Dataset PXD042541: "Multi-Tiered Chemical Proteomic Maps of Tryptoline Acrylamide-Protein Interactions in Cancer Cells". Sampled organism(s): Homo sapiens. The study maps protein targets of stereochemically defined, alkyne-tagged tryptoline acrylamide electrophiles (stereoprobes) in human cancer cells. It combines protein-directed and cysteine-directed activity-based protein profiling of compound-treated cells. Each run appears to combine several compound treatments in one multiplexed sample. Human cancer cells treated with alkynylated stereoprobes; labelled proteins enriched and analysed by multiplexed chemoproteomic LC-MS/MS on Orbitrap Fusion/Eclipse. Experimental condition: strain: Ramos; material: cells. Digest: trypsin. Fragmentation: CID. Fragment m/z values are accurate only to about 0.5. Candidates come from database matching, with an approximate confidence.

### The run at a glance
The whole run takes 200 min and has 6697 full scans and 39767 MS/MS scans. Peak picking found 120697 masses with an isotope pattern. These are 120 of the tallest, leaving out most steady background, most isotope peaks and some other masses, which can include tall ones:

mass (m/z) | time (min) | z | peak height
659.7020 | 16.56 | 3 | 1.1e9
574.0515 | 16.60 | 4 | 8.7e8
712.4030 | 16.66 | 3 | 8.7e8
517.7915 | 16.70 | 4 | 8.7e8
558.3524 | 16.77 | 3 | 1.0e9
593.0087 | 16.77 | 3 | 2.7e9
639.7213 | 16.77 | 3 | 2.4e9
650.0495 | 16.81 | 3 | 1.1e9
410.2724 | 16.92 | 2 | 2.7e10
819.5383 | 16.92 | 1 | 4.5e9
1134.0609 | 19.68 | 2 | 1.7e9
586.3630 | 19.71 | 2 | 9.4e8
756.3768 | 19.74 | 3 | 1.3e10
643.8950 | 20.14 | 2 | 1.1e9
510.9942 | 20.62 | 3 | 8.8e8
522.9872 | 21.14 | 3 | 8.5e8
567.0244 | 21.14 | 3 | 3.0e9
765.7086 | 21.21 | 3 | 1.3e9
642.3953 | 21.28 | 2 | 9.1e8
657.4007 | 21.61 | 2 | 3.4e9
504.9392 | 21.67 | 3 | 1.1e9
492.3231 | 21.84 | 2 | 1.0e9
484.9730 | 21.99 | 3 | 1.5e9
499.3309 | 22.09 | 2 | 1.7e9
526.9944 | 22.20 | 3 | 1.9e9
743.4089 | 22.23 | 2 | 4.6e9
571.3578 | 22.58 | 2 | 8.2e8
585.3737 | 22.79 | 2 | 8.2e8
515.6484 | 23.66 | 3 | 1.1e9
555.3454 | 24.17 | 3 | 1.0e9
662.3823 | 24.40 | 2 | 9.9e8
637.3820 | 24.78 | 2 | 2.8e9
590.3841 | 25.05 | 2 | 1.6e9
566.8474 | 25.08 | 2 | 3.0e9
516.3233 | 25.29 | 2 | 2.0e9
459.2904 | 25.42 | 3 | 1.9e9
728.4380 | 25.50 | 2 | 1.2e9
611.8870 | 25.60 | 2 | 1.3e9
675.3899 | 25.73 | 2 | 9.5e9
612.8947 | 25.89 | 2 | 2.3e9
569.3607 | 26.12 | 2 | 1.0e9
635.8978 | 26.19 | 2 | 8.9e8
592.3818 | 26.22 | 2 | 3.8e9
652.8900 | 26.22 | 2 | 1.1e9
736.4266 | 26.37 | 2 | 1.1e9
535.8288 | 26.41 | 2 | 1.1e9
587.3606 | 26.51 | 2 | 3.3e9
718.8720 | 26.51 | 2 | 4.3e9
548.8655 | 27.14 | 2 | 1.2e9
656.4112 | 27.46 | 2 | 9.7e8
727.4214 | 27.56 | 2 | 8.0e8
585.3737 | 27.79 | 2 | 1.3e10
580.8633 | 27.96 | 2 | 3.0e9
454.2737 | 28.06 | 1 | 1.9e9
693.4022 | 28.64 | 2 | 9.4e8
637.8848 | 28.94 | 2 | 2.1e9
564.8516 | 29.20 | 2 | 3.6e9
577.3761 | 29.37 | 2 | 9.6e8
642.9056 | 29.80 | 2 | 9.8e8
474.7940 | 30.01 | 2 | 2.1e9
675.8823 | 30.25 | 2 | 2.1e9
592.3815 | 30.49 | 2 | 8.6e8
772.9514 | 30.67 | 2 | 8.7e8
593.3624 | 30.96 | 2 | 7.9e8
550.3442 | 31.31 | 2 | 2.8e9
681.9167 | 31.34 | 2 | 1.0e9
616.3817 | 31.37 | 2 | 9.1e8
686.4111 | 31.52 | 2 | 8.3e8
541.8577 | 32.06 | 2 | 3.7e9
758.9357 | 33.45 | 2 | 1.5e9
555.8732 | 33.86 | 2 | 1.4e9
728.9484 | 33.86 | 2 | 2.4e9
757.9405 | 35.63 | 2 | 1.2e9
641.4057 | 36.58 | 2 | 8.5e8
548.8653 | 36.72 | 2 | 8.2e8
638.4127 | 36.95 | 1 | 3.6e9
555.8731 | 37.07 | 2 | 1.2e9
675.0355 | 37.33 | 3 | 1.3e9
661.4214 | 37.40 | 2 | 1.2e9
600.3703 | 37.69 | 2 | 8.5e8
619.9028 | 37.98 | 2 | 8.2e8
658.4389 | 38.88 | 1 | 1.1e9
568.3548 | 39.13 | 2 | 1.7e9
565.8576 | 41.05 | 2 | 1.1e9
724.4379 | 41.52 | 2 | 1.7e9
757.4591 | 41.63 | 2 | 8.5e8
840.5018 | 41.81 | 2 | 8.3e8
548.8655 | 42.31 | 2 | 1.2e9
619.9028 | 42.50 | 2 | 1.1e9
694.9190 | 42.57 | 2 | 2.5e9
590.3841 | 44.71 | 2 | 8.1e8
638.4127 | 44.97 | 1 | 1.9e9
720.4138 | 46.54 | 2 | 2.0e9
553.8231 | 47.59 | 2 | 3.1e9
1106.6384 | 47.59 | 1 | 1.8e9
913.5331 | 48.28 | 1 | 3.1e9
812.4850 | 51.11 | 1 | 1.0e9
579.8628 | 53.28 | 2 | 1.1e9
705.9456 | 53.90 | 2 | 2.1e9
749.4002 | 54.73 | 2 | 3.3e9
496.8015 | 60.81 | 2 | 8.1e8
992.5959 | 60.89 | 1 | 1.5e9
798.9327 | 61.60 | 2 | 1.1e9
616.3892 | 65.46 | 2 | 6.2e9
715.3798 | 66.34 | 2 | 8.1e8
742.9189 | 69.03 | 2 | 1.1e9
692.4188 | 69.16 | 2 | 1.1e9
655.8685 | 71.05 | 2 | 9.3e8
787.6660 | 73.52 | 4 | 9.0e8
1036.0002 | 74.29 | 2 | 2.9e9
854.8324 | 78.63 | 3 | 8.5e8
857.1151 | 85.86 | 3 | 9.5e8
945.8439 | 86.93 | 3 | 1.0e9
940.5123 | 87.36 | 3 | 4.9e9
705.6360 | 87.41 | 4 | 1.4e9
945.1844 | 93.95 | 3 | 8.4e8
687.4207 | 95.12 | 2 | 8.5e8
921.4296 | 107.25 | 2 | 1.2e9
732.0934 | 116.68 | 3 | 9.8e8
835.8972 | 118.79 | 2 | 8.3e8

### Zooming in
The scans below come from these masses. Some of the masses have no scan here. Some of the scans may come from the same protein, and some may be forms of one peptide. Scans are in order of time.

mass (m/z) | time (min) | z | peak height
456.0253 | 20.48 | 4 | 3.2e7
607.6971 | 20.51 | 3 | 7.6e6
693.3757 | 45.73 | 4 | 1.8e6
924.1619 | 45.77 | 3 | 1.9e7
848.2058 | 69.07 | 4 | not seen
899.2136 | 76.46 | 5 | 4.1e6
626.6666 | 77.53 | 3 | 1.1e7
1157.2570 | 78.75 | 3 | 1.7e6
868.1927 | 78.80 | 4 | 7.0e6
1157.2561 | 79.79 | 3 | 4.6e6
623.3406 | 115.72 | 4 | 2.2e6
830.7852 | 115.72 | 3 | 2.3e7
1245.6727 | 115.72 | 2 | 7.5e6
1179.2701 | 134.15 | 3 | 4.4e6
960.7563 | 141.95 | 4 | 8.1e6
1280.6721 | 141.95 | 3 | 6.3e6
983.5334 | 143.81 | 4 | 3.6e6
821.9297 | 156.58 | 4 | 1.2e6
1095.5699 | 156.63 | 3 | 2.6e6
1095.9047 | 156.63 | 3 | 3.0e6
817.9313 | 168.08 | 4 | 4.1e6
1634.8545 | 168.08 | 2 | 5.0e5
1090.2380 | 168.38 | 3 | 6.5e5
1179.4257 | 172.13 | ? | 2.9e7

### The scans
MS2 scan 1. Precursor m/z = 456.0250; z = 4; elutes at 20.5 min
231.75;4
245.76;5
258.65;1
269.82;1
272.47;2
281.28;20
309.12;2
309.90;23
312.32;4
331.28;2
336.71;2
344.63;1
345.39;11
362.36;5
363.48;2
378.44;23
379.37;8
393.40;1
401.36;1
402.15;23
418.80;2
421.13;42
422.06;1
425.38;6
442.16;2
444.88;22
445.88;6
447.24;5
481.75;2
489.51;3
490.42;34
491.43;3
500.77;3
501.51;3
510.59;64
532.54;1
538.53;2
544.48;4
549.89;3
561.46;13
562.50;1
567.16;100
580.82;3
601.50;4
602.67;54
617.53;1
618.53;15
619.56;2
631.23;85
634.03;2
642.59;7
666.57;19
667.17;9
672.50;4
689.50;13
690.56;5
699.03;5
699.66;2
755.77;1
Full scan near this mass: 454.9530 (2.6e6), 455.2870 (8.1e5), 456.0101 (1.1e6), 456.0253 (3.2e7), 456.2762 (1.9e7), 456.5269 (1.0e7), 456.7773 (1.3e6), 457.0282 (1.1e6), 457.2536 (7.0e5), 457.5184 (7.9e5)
Best hit: (tmtpro)-GQAGALERPVLIHR
Match probability: 99%
Source protein: Threonine--tRNA ligase, mitochondrial (TARS2, Q9BW92)
Fragment assignments: 312.32 = y2+ +HR, 425.38 = y3+ +I, 510.59 = y8++, 567.16 = y9++ +L, 378.44 = y9+++, 602.67 = y10++ +A, 631.23 = y11++ +G, 421.13 = y11+++, 666.57 = y12++ +A, 444.88 = y12+++, 362.36 = b1+ +(tmtpro)-G, 490.42 = b2+ +Q, 561.46 = b3+ +A, 281.28 = b3++, 618.53 = b4+ +G, 309.90 = b4++, 689.50 = b5+ +A, 345.39 = b5++, 642.59 = b10++, 699.03 = b11++ +L, 601.50 = b4-NH3+, 672.50 = b5-NH3+, 402.15 = y10+++ or b6++, 363.48 = b1+ iso1, 491.43 = b2+ iso1, 562.50 = b3+ iso1, 690.56 = b5+ iso1

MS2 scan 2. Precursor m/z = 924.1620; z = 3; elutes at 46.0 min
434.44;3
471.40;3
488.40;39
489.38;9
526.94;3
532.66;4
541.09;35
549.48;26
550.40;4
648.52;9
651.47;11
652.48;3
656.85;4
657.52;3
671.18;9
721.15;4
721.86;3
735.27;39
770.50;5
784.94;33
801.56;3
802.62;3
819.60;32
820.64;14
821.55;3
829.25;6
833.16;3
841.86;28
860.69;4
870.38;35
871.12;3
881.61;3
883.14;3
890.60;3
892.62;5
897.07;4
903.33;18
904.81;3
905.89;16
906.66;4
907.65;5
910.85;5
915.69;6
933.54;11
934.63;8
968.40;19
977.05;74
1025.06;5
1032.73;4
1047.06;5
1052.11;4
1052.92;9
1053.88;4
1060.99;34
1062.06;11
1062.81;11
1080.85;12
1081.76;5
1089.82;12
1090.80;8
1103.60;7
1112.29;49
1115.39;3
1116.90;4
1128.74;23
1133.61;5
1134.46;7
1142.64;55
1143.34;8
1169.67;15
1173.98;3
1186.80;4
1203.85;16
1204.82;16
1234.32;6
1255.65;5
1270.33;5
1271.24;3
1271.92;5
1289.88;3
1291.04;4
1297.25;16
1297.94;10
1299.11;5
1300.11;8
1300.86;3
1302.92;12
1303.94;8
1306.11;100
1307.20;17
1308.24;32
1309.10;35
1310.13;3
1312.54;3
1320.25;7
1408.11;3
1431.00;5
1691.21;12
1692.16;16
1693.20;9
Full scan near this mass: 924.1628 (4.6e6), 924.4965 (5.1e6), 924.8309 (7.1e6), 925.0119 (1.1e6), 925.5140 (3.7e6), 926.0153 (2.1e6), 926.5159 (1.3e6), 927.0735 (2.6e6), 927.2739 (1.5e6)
Best hit: (tmtpro)-EDVK(tmtpro)PYQVNGVNPAYPESR
Match probability: 99%
Source protein: Protein C-ets-1 (ETS1, P14921)
Fragment assignments: 488.40 = y4+, 651.47 = y5+ +Y, 819.60 = y7+ +PA, 933.54 = y8+ +N, 1032.73 = y9+ +V, 1089.82 = y10+ +G, 1203.85 = y11+ +N, 1302.92 = y12+ +V, 1431.00 = y13+ +Q, 1691.21 = y15+ +PY, 434.44 = b1+ +(tmtpro)-E, 549.48 = b2+ +D, 648.52 = b3+ +V, 1080.85 = b4+ +K(tmtpro), 541.09 = b4++, 671.18 = b6++ +PY, 735.27 = b7++ +Q, 784.94 = b8++ +V, 841.86 = b9++ +N, 870.38 = b10++ +G, 1060.99 = b14++, 471.40 = y4-NH3+, 801.56 = y7-H2O+, 489.38 = y4+ iso1, 550.40 = b2+ iso1, 652.48 = y5+ iso1, 820.64 = y7+ iso1, 934.63 = y8+ iso1, 1081.76 = b4+ iso1, 1090.80 = y10+ iso1, 1303.94 = y12+ iso1

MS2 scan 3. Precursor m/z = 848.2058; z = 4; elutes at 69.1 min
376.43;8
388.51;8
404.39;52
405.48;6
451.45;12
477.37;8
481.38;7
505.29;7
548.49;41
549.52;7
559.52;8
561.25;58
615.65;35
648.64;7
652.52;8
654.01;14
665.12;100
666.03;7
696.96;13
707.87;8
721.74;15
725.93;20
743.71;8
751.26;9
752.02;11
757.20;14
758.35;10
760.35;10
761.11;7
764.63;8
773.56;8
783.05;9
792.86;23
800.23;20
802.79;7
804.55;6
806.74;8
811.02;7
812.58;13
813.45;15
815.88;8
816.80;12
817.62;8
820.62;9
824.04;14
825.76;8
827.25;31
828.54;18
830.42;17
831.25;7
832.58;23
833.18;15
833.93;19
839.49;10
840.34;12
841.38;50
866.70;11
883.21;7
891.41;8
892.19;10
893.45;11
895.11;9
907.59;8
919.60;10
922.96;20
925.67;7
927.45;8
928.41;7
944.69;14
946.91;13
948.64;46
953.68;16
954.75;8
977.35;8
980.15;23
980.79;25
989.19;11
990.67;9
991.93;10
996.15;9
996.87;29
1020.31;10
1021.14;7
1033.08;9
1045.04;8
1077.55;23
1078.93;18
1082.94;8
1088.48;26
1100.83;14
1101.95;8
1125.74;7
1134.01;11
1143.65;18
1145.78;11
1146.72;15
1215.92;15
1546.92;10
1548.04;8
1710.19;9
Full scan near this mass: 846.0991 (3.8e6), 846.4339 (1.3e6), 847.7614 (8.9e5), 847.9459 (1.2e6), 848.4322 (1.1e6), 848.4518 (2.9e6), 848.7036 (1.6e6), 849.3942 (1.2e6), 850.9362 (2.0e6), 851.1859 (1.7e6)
Best hit: (tmtpro)-VPSYDSFDSEDYPAALPNHK(tmtpro)PK(tmtpro)
Match probability: 99%
Source protein: Protein C-ets-1 (ETS1, P14921)
Fragment assignments: 451.45 = y1+ +K(tmtpro), 548.49 = y2+ +P, 980.79 = y3+ +K(tmtpro), 559.52 = y4++ +H, 665.12 = y6++ +PN, 721.74 = y7++ +L, 757.20 = y8++ +A, 792.86 = y9++ +A, 841.38 = y10++ +P, 922.96 = y11++ +Y, 615.65 = y11+++, 980.15 = y12++ +D, 654.01 = y12+++, 1045.04 = y13++ +E, 696.96 = y13+++, 1088.48 = y14++ +S, 725.93 = y14+++, 1145.78 = y15++ +D, 813.45 = y16+++ +F, 404.39 = b1+ +(tmtpro)-V, 866.70 = b5+, 953.68 = b6+ +S, 1546.92 = b11+, 948.64 = b20+++, 895.11 = b13-H2O++, 925.67 = a6+, 1100.83 = y4-NH3+ or b7+, 405.48 = b1+ iso1, 549.52 = y2+ iso1, 954.75 = b6+ iso1, 1548.04 = b11+ iso1

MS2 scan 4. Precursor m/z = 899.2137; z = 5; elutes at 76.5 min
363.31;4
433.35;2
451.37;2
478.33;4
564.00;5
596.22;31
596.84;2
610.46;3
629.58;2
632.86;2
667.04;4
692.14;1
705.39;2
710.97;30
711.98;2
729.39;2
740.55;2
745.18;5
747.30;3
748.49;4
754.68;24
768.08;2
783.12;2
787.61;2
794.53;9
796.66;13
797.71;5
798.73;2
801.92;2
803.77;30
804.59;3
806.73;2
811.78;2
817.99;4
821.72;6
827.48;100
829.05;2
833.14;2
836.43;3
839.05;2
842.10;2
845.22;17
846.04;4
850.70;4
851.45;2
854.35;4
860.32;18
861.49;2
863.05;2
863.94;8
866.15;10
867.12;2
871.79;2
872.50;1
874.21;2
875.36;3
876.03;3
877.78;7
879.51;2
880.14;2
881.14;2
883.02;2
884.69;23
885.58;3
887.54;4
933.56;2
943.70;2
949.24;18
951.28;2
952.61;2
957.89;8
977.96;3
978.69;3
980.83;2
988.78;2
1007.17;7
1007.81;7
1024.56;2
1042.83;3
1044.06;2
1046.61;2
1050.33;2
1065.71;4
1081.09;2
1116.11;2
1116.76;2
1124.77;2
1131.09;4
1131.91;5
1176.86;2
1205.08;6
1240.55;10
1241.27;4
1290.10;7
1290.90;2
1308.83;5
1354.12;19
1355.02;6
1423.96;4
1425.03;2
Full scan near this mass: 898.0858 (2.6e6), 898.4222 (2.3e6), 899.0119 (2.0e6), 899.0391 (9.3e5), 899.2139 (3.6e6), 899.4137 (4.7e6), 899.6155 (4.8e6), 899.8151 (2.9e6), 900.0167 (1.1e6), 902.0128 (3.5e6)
Best hit: (tmtpro)-LWEQSGHWEHYQEDMFAVQPPGSDRPPSSQSDDSTR via the M+1 peak
Match probability: 95%
Source protein: Threonine--tRNA ligase, mitochondrial (TARS2, Q9BW92)
Fragment assignments: 363.31 = y3+ +STR, 478.33 = y4+ +D, 796.66 = y15++, 845.22 = y16++ +P, 1007.17 = y19++ +VQP, 1240.55 = b17++, 827.48 = b17+++, 860.32 = b18+++ +V, 1354.12 = b19++ +Q, 949.24 = y18-NH3++

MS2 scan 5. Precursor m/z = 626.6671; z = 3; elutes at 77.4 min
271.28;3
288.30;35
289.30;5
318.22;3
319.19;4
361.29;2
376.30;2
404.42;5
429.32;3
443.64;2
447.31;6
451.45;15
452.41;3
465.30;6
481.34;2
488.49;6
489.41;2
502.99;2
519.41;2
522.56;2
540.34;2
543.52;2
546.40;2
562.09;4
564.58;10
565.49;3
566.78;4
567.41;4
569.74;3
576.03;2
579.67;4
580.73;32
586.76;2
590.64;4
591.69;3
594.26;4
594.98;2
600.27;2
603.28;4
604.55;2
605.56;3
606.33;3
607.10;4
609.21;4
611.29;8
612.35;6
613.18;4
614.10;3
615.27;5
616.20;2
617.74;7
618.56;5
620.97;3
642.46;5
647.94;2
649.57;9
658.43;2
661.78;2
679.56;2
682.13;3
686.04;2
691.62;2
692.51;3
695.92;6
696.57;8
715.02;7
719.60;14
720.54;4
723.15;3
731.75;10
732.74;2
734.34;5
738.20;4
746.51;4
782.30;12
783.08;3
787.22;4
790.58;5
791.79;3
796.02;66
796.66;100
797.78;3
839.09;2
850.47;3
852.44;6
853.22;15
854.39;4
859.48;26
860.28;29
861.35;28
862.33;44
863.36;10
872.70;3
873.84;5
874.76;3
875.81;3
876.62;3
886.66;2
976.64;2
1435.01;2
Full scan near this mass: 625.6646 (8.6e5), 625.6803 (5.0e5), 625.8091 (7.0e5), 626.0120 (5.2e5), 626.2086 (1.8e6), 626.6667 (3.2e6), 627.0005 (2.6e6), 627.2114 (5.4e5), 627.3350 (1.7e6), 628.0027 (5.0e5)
Best hit: (tmtpro)-VWEAWREEAELR
Match probability: 99%
Source protein: Threonine--tRNA ligase, mitochondrial (TARS2, Q9BW92)
Fragment assignments: 288.30 = y2+ +LR, 488.49 = y4+ +AE, 746.51 = y6+ +EE, 580.73 = y9++ +AWR, 738.20 = y11++ +WE, 404.42 = b1+ +(tmtpro)-V, 590.64 = b2+ +W, 719.60 = b3+ +E, 790.58 = b4+ +A, 976.64 = b5+ +W, 731.75 = b9++, 796.02 = b10++ +E, 691.62 = a3+, 489.41 = y4+ iso1, 720.54 = b3+ iso1

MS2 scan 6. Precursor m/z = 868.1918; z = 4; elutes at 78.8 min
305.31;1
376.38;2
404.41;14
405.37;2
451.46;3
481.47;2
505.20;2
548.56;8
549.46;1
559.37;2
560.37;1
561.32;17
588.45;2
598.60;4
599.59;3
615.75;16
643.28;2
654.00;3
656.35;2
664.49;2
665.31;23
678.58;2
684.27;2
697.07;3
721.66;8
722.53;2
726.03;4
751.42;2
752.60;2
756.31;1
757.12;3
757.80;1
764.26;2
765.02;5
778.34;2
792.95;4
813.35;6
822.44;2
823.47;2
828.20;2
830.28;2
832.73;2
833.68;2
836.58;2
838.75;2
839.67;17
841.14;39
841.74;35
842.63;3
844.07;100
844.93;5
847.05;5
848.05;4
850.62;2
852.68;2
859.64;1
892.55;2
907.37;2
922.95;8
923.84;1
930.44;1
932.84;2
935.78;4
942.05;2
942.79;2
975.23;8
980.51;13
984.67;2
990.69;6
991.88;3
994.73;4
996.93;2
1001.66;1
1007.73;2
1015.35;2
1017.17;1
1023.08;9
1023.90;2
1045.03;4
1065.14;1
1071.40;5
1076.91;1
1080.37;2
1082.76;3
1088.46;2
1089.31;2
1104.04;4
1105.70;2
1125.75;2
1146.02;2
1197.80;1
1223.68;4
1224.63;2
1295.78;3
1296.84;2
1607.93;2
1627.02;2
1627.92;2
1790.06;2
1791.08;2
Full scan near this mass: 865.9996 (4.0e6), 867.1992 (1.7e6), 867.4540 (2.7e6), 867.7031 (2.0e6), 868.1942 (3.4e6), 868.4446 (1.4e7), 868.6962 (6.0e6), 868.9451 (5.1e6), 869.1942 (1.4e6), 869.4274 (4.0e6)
Relative to scan 3, the neutral mass is about 79.94 Da heavier. Recurring here: that scan's y11+++, y12++, y12+++, y13++, y13+++, y14++, y14+++ and y16+++. Moved by the same mass, divided by the ion's charge: that scan's b20+++ to 975.23.
Best hit: (tmtpro)-VPSYDS(ph)FDSEDYPAALPNHK(tmtpro)PK(tmtpro)
Match probability: 85%
Other candidates: (tmtpro)-VPSYDSFDS(ph)EDYPAALPNHK(tmtpro)PK(tmtpro) 5%
The fragments leave the site open.
Source protein: Protein C-ets-1 (ETS1, P14921)
Fragment assignments (top candidate): 451.46 = y1+ +K(tmtpro), 548.56 = y2+ +P, 665.31 = y6++, 721.66 = y7++ +L, 757.12 = y8++ +A, 841.14 = y10++ +PA, 922.95 = y11++ +Y, 615.75 = y11+++, 980.51 = y12++ +D, 654.00 = y12+++, 1045.03 = y13++ +E, 697.07 = y13+++, 1088.46 = y14++ +S, 726.03 = y14+++, 813.35 = y16+++ +FD, 404.41 = b1+ +(tmtpro)-V, 588.45 = b3+ +PS, 1295.78 = b8+, 975.23 = b20+++, 1082.76 = b7-H3PO4+, 765.02 = b11-H3PO4++, 844.07 = prec-H3PO4++++, 405.37 = b1+ iso1, 549.46 = y2+ iso1, 1296.84 = b8+ iso1

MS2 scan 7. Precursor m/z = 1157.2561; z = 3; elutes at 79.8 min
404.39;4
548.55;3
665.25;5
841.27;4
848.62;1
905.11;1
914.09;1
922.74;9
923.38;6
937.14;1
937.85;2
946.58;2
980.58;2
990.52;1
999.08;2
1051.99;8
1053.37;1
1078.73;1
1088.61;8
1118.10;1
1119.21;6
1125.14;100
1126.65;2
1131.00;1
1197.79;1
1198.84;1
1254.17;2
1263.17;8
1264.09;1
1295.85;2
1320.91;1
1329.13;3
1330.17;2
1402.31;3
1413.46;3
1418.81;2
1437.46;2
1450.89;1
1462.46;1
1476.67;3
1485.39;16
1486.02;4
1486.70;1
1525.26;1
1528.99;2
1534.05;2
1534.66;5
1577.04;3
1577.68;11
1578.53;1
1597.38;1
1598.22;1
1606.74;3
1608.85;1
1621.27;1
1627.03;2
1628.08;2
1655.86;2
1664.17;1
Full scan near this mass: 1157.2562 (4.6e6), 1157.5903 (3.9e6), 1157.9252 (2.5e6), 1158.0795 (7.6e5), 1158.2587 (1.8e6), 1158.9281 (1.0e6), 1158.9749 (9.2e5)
Same neutral mass as scan 6, at another charge. A modification may sit on another residue here, which would move the fragments between the two sites. Recurring here: scan 6's b1+, y2+, y6++, y10++ and y11++.
Best hit: (tmtpro)-VPS(ph)YDSFDSEDYPAALPNHK(tmtpro)PK(tmtpro)
Match probability: 75%
Other candidates: (tmtpro)-VPSYDS(ph)FDSEDYPAALPNHK(tmtpro)PK(tmtpro) 10%
The fragments leave the site open.
Source protein: Protein C-ets-1 (ETS1, P14921)
Fragment assignments (top candidate): 548.55 = y2+ +PK(tmtpro), 1329.13 = y6+, 665.25 = y6++, 841.27 = y10++, 922.74 = y11++ +Y, 1485.39 = y20++, 1534.05 = y21++ +P, 404.39 = b1+ +(tmtpro)-V, 1330.17 = y6+ iso1

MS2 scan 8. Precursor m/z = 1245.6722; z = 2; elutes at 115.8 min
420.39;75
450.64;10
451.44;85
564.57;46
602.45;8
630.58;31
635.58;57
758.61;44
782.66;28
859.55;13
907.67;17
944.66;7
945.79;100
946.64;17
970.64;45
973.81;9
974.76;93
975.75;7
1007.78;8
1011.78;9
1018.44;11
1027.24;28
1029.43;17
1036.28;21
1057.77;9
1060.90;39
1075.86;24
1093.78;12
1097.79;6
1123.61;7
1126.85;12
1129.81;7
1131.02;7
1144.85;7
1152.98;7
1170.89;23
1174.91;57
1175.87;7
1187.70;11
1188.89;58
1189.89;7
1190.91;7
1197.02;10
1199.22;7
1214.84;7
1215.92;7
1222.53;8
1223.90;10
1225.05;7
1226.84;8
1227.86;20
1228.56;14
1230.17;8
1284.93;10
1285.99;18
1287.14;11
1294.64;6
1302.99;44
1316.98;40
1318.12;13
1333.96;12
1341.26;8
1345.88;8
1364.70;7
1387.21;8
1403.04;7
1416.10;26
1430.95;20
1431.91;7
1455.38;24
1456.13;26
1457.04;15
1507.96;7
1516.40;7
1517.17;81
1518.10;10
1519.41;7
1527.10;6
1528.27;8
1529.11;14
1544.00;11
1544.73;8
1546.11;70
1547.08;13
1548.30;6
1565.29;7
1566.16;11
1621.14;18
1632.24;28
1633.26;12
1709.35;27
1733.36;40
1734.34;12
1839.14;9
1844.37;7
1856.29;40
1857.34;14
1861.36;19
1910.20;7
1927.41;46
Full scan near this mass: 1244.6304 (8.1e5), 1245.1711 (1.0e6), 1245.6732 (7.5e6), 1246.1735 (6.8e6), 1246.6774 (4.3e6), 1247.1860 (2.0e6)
Best hit: (tmtpro)-DPLQTDTLQNDYFAIK(tmtpro)
Match probability: 99%
Source protein: Protein C-ets-1 (ETS1, P14921)
Fragment assignments: 451.44 = y1+ +K(tmtpro), 564.57 = y2+ +I, 635.58 = y3+ +A, 782.66 = y4+ +F, 945.79 = y5+ +Y, 1060.90 = y6+ +D, 1174.91 = y7+ +N, 1302.99 = y8+ +Q, 1416.10 = y9+ +L, 1517.17 = y10+ +T, 1632.24 = y11+ +D, 1733.36 = y12+ +T, 1861.36 = y13+ +Q, 1036.28 = y15++ +PL, 420.39 = b1+ +(tmtpro)-D, 630.58 = b3+ +PL, 758.61 = b4+ +Q, 859.55 = b5+ +T, 974.76 = b6+ +D, 1075.86 = b7+ +T, 1188.89 = b8+ +L, 1316.98 = b9+ +Q, 1430.95 = b10+ +N, 1546.11 = b11+ +D, 1856.29 = b13+ +YF, 1927.41 = b14+ +A, 1284.93 = y8-H2O+, 1285.99 = y8-NH3+, 1844.37 = y13-NH3+, 1057.77 = b7-H2O+, 1170.89 = b8-H2O+, 1529.11 = b11-NH3+, 1839.14 = b13-NH3+, 1910.20 = b14-NH3+, 602.45 = a3+, 1403.04 = a10+, 946.64 = y5+ iso1, 975.75 = b6+ iso1, 1175.87 = y7+ iso1, 1189.89 = b8+ iso1, 1287.14 = y8-NH3+ iso1, 1318.12 = b9+ iso1, 1431.91 = b10+ iso1, 1518.10 = y10+ iso1, 1547.08 = b11+ iso1, 1633.26 = y11+ iso1, 1734.34 = y12+ iso1, 1857.34 = b13+ iso1

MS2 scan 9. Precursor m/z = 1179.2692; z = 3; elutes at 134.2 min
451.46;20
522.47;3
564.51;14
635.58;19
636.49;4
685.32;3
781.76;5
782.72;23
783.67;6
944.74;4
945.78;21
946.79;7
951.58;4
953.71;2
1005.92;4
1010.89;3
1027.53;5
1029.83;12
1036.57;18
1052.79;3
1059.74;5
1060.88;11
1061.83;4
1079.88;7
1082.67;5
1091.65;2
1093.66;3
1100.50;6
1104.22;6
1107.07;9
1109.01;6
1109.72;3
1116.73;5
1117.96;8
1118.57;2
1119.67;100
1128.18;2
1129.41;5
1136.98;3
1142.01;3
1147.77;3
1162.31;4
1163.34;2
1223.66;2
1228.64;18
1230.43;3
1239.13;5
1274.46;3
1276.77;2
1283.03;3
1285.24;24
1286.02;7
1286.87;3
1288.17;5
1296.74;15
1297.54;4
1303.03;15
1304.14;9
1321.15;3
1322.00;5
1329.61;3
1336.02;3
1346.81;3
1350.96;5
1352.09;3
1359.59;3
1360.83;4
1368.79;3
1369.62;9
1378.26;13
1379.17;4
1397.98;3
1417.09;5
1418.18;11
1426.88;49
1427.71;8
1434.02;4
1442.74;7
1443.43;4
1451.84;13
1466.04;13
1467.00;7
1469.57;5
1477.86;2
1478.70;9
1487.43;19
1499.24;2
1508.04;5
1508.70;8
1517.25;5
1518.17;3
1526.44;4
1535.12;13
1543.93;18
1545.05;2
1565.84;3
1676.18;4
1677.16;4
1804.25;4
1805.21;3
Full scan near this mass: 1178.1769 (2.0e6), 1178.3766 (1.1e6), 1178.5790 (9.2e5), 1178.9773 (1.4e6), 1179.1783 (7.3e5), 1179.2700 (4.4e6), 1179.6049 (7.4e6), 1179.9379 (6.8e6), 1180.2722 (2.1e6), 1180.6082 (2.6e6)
Against scan 8, the neutral mass is about 1045.46 Da heavier. Recurring here: scan 8's y1+, y2+, y3+, y4+, y5+, y6+ and y8+. Moved by the same mass: scan 8's b1+ to 1466.04 (b12+ here), b3+ to 1676.18 (b14+ here), b4+ to 1804.25 (b15+ here).
Best hit: YENDYPSVILRDPLQTDTLQNDYFAIK(tmtpro)
Match probability: 98%
Source protein: Protein C-ets-1 (ETS1, P14921)
Fragment assignments: 451.46 = y1+ +K(tmtpro), 564.51 = y2+ +I, 635.58 = y3+ +A, 782.72 = y4+ +F, 945.78 = y5+ +Y, 1060.88 = y6+ +D, 1303.03 = y8+ +QN, 1228.64 = y18++, 1508.04 = y23++, 522.47 = b4+, 685.32 = b5+ +Y, 1350.96 = b11+, 1466.04 = b12+ +D, 1676.18 = b14+ +PL, 1804.25 = b15+ +Q, 1010.89 = b17++ +TD, 1117.96 = b19++ +TL, 1397.98 = y9-H2O+, 636.49 = y3+ iso1, 783.67 = y4+ iso1, 946.79 = y5+ iso1, 1061.83 = y6+ iso1, 1304.14 = y8+ iso1, 1352.09 = b11+ iso1, 1467.00 = b12+ iso1, 1677.16 = b14+ iso1, 1805.21 = b15+ iso1

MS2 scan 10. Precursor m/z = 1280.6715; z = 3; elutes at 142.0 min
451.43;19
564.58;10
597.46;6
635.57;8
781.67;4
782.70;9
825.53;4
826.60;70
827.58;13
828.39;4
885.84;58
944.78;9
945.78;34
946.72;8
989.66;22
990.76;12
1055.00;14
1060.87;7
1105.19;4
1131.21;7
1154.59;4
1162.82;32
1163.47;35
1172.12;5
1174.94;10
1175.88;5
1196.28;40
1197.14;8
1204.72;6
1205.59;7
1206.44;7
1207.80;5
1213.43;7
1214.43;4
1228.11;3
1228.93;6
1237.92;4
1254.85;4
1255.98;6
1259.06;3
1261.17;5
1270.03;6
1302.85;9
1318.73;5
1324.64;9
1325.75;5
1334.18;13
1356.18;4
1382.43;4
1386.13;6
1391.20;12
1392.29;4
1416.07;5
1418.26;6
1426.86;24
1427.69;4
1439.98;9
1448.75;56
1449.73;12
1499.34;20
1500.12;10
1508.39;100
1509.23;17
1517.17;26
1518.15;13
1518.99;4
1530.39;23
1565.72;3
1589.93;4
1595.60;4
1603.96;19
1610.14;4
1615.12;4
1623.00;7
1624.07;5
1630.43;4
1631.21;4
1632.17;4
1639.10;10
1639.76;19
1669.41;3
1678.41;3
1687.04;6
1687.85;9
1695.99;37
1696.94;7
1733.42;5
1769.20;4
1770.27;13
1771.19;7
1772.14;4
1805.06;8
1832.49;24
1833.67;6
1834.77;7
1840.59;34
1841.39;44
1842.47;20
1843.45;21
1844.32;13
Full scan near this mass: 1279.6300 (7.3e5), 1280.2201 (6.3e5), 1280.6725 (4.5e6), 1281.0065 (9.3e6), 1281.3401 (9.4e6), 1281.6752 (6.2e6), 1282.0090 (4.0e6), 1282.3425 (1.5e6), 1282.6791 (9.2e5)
Compared with scan 9, the neutral mass is about 304.21 Da heavier. Recurring here: scan 9's y1+, y2+, y3+, y4+, y5+, y6+ and y8+. Moved by the same mass, divided by the ion's charge: scan 9's b4+ to 826.60, b5+ to 989.66, b12+ to 1770.27, b17++ to 1162.82, b19++ to 1270.03.
Best hit: (tmtpro)-YENDYPSVILRDPLQTDTLQNDYFAIK(tmtpro)
Match probability: 99%
Source protein: Protein C-ets-1 (ETS1, P14921)
Fragment assignments: 451.43 = y1+ +K(tmtpro), 564.58 = y2+ +I, 635.57 = y3+ +A, 782.70 = y4+ +F, 945.78 = y5+ +Y, 1060.87 = y6+ +D, 1174.94 = y7+ +N, 1302.85 = y8+ +Q, 1416.07 = y9+ +L, 1517.17 = y10+ +T, 1565.72 = y24++, 597.46 = b2+ +(tmtpro)-YE, 826.60 = b4+ +ND, 989.66 = b5+ +Y, 1770.27 = b12+, 885.84 = b12++, 1055.00 = b15++ +PLQ, 1105.19 = b16++ +T, 1162.82 = b17++ +D, 1213.43 = b18++ +T, 1270.03 = b19++ +L, 1391.20 = b21++ +QN, 1639.10 = b25++, 1254.85 = b8-H2O+, 1334.18 = b20++ or y20++, 827.58 = b4+ iso1, 946.72 = y5+ iso1, 1175.88 = y7+ iso1, 1518.15 = y10+ iso1, 1771.19 = b12+ iso1

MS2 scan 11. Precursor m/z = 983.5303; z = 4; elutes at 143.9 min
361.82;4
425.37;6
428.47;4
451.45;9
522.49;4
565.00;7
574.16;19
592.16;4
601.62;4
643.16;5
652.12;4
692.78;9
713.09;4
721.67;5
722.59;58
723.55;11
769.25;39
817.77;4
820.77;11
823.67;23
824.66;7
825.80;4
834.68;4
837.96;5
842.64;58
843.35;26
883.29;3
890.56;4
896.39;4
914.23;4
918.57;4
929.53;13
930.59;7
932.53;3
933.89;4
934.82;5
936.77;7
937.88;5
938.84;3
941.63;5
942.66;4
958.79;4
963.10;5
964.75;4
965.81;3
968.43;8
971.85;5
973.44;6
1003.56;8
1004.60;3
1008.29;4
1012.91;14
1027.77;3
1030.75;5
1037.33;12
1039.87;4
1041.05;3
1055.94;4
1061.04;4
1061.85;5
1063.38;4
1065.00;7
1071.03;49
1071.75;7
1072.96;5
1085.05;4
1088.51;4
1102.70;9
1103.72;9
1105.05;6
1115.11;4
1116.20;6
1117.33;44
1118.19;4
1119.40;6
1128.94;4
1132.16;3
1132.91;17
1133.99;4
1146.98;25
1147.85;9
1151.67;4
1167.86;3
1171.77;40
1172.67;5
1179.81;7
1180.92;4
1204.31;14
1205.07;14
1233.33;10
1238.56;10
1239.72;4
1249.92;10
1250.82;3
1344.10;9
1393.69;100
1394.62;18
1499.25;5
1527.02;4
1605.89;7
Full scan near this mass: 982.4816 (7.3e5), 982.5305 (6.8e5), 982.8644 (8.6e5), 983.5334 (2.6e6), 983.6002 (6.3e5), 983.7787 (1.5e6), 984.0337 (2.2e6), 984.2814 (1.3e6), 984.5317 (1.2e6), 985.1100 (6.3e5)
Best hit: (tmtpro)-TEK(tmtpro)VDLELFPSPDMEC(cam)ADVPLLTPSSK(tmtpro)
Match probability: 99%
Source protein: Protein C-ets-1 (ETS1, P14921)
Fragment assignments: 451.45 = y1+ +K(tmtpro), 722.59 = y4+ +PSS, 823.67 = y5+ +T, 936.77 = y6+ +L, 1146.98 = y8+ +PL, 574.16 = y8++, 769.25 = b8++, 842.64 = b9++ +F, 1344.10 = b18++, 1393.69 = b19++ +V, 723.55 = y4+ iso1, 824.66 = y5+ iso1, 937.88 = y6+ iso1, 1147.85 = y8+ iso1

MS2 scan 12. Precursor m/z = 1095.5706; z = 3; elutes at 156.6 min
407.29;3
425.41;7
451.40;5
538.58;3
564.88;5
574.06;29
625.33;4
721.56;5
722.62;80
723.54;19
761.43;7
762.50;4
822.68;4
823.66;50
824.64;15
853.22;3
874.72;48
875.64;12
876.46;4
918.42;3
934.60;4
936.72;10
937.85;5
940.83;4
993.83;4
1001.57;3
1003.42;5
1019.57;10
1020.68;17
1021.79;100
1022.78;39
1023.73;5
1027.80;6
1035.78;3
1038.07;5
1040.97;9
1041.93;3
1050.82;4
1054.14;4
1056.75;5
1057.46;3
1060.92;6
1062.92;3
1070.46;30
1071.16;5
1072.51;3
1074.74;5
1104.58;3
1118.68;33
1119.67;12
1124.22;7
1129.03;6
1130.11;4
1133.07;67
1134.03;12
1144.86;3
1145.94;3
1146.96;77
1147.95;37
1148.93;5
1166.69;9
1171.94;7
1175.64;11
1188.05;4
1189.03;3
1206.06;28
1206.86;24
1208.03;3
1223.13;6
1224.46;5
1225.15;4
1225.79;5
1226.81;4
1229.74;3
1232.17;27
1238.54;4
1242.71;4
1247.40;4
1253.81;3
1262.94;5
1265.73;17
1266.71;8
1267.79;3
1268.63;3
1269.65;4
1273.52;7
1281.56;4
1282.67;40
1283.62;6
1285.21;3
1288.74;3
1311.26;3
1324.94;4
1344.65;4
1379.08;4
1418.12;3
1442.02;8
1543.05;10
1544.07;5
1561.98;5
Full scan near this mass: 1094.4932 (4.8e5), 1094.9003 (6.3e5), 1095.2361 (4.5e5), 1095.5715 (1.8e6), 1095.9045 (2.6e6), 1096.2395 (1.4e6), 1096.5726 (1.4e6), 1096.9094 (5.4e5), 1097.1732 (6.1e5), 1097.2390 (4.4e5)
Against scan 11, the neutral mass is about 646.40 Da lighter. The peaks in common include scan 11's y1+, y4+, y5+, y6+, y8+ and y8++. Moved by the same mass, divided by the ion's charge: scan 11's b18++ to 1020.68 (b15++ here), b19++ to 1070.46 (b16++ here).
Best hit: (tmtpro)-VDLELFPSPDM(ox)EC(cam)ADVPLLTPSSK(tmtpro)
Match probability: 99%
Source protein: Protein C-ets-1 (ETS1, P14921)
Fragment assignments: 451.40 = y1+ +K(tmtpro), 538.58 = y2+ +S, 722.62 = y4+ +PS, 823.66 = y5+ +T, 936.72 = y6+ +L, 1146.96 = y8+ +PL, 574.06 = y8++, 934.60 = y14++, 1040.97 = y16++ +PD, 1262.94 = y20++, 874.72 = b5+, 1021.79 = b6+ +F, 1020.68 = b15++, 1070.46 = b16++ +V, 1118.68 = b17++ +P, 723.54 = y4+ iso1, 824.64 = y5+ iso1, 875.64 = b5+ iso1, 937.85 = y6+ iso1, 1022.78 = b6+ iso1, 1147.95 = y8+ iso1

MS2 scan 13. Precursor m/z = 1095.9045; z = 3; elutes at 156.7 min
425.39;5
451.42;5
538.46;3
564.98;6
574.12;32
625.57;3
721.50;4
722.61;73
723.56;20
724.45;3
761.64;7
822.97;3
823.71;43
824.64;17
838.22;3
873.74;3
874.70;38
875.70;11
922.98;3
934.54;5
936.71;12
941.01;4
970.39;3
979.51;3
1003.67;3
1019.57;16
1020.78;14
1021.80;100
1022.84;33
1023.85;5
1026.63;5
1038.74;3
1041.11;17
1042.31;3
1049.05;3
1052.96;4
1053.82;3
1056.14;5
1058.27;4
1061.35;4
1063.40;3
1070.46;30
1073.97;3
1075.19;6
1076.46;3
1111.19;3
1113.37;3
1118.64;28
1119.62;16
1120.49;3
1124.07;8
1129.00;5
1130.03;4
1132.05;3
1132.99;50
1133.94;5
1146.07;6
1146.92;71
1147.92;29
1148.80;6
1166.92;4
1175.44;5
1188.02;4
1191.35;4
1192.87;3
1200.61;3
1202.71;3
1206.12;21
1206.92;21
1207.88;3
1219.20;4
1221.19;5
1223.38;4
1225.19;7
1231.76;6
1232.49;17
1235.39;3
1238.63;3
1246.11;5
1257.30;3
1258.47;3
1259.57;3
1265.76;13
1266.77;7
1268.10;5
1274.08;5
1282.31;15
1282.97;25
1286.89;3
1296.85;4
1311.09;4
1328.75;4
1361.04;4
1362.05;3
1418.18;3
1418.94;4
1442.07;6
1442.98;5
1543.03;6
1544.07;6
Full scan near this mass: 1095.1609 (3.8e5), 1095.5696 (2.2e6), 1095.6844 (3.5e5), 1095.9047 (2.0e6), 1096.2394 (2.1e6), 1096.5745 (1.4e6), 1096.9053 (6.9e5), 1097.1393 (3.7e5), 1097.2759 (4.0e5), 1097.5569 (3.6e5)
Best hit: (tmtpro)-VDLELFPSPDM(ox)EC(cam)ADVPLLTPSSK(tmtpro) via the M+1 peak
Match probability: 95%
Source protein: Protein C-ets-1 (ETS1, P14921)
Fragment assignments: 451.42 = y1+ +K(tmtpro), 538.46 = y2+ +S, 625.57 = y3+ +S, 722.61 = y4+ +P, 823.71 = y5+ +T, 936.71 = y6+ +L, 1146.92 = y8+ +PL, 574.12 = y8++, 1361.04 = y10+ +DV, 1132.99 = y18++, 1206.12 = y19++ +F, 761.64 = b4+, 874.70 = b5+ +L, 1021.80 = b6+ +F, 1070.46 = b16++, 1118.64 = b17++ +P, 1231.76 = b19++ +LL, 1282.31 = b20++ +T, 723.56 = y4+ iso1, 824.64 = y5+ iso1, 875.70 = b5+ iso1, 1022.84 = b6+ iso1, 1147.92 = y8+ iso1, 1362.05 = y10+ iso1

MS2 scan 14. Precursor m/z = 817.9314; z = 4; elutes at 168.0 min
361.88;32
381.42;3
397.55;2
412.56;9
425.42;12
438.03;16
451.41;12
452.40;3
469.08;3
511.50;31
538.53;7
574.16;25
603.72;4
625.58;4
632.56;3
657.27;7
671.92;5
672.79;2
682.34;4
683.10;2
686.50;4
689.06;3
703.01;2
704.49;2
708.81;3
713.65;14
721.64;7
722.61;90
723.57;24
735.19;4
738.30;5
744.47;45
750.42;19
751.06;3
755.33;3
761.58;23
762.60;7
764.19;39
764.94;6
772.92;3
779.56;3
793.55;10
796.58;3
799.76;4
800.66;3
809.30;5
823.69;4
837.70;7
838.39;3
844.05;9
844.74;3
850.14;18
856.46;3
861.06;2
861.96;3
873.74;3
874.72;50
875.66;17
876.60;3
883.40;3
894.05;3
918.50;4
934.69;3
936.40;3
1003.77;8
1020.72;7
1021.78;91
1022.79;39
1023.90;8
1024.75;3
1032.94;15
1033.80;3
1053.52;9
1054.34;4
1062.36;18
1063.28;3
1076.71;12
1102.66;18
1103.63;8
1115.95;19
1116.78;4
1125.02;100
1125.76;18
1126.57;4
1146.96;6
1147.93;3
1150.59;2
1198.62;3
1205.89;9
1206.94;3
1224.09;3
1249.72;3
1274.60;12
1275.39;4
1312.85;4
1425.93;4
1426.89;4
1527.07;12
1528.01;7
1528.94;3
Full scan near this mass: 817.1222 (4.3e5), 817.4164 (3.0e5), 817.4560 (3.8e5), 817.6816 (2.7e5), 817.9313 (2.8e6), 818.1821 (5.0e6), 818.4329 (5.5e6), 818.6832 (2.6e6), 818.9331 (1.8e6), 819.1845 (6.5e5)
Relative to scan 12, this peptide measures about 15.99 Da lighter. The peaks in common include that scan's b5+, b6+, y1+, y2+, y4+, y5+, y8+ and y8++. Moved by the same mass, divided by the ion's charge: that scan's b16++ to 1062.36, y16++ to 1032.94.
Best hit: (tmtpro)-VDLELFPSPDMEC(cam)ADVPLLTPSSK(tmtpro)
Match probability: 99%
Source protein: Protein C-ets-1 (ETS1, P14921)
Fragment assignments: 451.41 = y1+ +K(tmtpro), 538.53 = y2+ +S, 625.58 = y3+ +S, 722.61 = y4+ +P, 361.88 = y4++, 823.69 = y5+ +T, 412.56 = y5++, 1146.96 = y8+ +PLL, 574.16 = y8++, 796.58 = y12++, 861.06 = y13++ +E, 1032.94 = y16++ +PDM, 1125.02 = y18++ +PS, 632.56 = b3+ +(tmtpro)-VDL, 761.58 = b4+ +E, 874.72 = b5+ +L, 438.03 = b5++, 1021.78 = b6+ +F, 511.50 = b6++, 1205.89 = b8+ +PS, 1062.36 = b16++, 1274.60 = b20++, 1115.95 = y18-H2O++, 1003.77 = b6-H2O+ or b15-H2O++, 452.40 = y1+ iso1, 723.57 = y4+ iso1, 762.60 = b4+ iso1, 875.66 = b5+ iso1, 1022.79 = b6+ iso1, 1147.93 = y8+ iso1, 1206.94 = b8+ iso1

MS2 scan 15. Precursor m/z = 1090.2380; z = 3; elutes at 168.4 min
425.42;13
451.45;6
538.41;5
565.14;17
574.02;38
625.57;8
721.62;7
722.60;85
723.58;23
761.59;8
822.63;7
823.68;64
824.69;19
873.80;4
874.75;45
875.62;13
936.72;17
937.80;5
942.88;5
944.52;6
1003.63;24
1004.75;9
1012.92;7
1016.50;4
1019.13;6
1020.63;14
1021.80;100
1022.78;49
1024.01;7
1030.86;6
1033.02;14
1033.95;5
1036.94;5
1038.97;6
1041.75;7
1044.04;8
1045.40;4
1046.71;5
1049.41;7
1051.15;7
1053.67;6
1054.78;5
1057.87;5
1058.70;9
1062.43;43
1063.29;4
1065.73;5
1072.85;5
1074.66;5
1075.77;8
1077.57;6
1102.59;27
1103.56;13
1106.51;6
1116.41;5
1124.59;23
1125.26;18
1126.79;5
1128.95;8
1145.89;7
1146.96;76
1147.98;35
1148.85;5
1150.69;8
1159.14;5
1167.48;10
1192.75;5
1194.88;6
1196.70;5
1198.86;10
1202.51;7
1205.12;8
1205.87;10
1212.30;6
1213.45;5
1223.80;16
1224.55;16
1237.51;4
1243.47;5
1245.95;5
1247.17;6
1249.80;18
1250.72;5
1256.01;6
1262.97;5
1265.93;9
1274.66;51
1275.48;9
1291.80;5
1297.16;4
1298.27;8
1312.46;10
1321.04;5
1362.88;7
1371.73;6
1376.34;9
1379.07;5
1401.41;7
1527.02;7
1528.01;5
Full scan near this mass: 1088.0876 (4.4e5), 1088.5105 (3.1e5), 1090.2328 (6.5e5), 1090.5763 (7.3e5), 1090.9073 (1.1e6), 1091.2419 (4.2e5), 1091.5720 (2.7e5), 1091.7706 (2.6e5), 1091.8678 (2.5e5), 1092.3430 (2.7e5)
The same neutral mass as scan 14, in a different charge state and at about the same time. Recurring here: scan 14's b16++, y1+, y3+, y4+, y5+, y8+, y8++ and y18++.
Best hit: (tmtpro)-VDLELFPSPDMEC(cam)ADVPLLTPSSK(tmtpro)
Match probability: 99%
Source protein: Protein C-ets-1 (ETS1, P14921)
Fragment assignments: 451.45 = y1+ +K(tmtpro), 625.57 = y3+ +SS, 722.60 = y4+ +P, 823.68 = y5+ +T, 936.72 = y6+ +L, 1146.96 = y8+ +PL, 574.02 = y8++, 1245.95 = y9+ +V, 1124.59 = y18++, 761.59 = b4+, 874.75 = b5+ +L, 1021.80 = b6+ +F, 1205.87 = b8+ +PS, 1062.43 = b16++, 1167.48 = b18++ +PL, 1223.80 = b19++ +L, 1128.95 = y8-H2O+, 723.58 = y4+ iso1, 824.69 = y5+ iso1, 875.62 = b5+ iso1, 937.80 = y6+ iso1, 1022.78 = b6+ iso1, 1147.98 = y8+ iso1

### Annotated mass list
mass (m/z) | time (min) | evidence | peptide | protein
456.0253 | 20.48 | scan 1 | (tmtpro)-GQAGALERPVLIHR | TARS2
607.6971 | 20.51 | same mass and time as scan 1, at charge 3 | (tmtpro)-GQAGALERPVLIHR | TARS2
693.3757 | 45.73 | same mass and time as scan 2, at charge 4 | (tmtpro)-EDVK(tmtpro)PYQVNGVNPAYPESR | ETS1
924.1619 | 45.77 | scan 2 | (tmtpro)-EDVK(tmtpro)PYQVNGVNPAYPESR | ETS1
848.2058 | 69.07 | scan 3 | (tmtpro)-VPSYDSFDSEDYPAALPNHK(tmtpro)PK(tmtpro) | ETS1
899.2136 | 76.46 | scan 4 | (tmtpro)-LWEQSGHWEHYQEDMFAVQPPGSDRPPSSQSDDSTR via the M+1 peak | TARS2
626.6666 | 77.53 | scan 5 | (tmtpro)-VWEAWREEAELR | TARS2
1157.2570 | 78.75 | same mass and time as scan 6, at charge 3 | (tmtpro)-VPSYDS(ph)FDSEDYPAALPNHK(tmtpro)PK(tmtpro) (site uncertain) | ETS1
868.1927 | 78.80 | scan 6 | (tmtpro)-VPSYDS(ph)FDSEDYPAALPNHK(tmtpro)PK(tmtpro) (site uncertain) | ETS1
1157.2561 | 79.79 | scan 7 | (tmtpro)-VPS(ph)YDSFDSEDYPAALPNHK(tmtpro)PK(tmtpro) (site uncertain) | ETS1
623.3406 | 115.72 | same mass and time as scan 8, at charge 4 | (tmtpro)-DPLQTDTLQNDYFAIK(tmtpro) | ETS1
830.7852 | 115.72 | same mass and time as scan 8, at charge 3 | (tmtpro)-DPLQTDTLQNDYFAIK(tmtpro) | ETS1
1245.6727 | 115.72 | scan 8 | (tmtpro)-DPLQTDTLQNDYFAIK(tmtpro) | ETS1
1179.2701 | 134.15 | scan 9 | YENDYPSVILRDPLQTDTLQNDYFAIK(tmtpro) | ETS1
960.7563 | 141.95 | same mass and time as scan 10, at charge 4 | (tmtpro)-YENDYPSVILRDPLQTDTLQNDYFAIK(tmtpro) | ETS1
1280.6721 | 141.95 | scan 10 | (tmtpro)-YENDYPSVILRDPLQTDTLQNDYFAIK(tmtpro) | ETS1
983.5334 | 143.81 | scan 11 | (tmtpro)-TEK(tmtpro)VDLELFPSPDMEC(cam)ADVPLLTPSSK(tmtpro) | ETS1
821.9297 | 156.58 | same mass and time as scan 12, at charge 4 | (tmtpro)-VDLELFPSPDM(ox)EC(cam)ADVPLLTPSSK(tmtpro) | ETS1
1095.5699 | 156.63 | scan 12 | (tmtpro)-VDLELFPSPDM(ox)EC(cam)ADVPLLTPSSK(tmtpro) | ETS1
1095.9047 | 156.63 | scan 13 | (tmtpro)-VDLELFPSPDM(ox)EC(cam)ADVPLLTPSSK(tmtpro) via the M+1 peak | ETS1
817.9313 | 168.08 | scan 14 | (tmtpro)-VDLELFPSPDMEC(cam)ADVPLLTPSSK(tmtpro) | ETS1
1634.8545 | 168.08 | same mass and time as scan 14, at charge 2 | (tmtpro)-VDLELFPSPDMEC(cam)ADVPLLTPSSK(tmtpro) | ETS1
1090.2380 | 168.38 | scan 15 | (tmtpro)-VDLELFPSPDMEC(cam)ADVPLLTPSSK(tmtpro) | ETS1
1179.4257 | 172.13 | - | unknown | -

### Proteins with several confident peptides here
- Scans 1, 4 and 5: 3 peptides of Threonine--tRNA ligase, mitochondrial (TARS2, Q9BW92). These scans cover residues 289-300, 361-396 and 573-586 of its 718 residues.
- Scans 2, 3, 6, 7, 8, 9, 10, 11, 12, 13, 14 and 15: 6 peptides of Protein C-ets-1 (ETS1, P14921). These scans cover residues 16-42, 135-153, 201-227 and 280-301 of its 441 residues.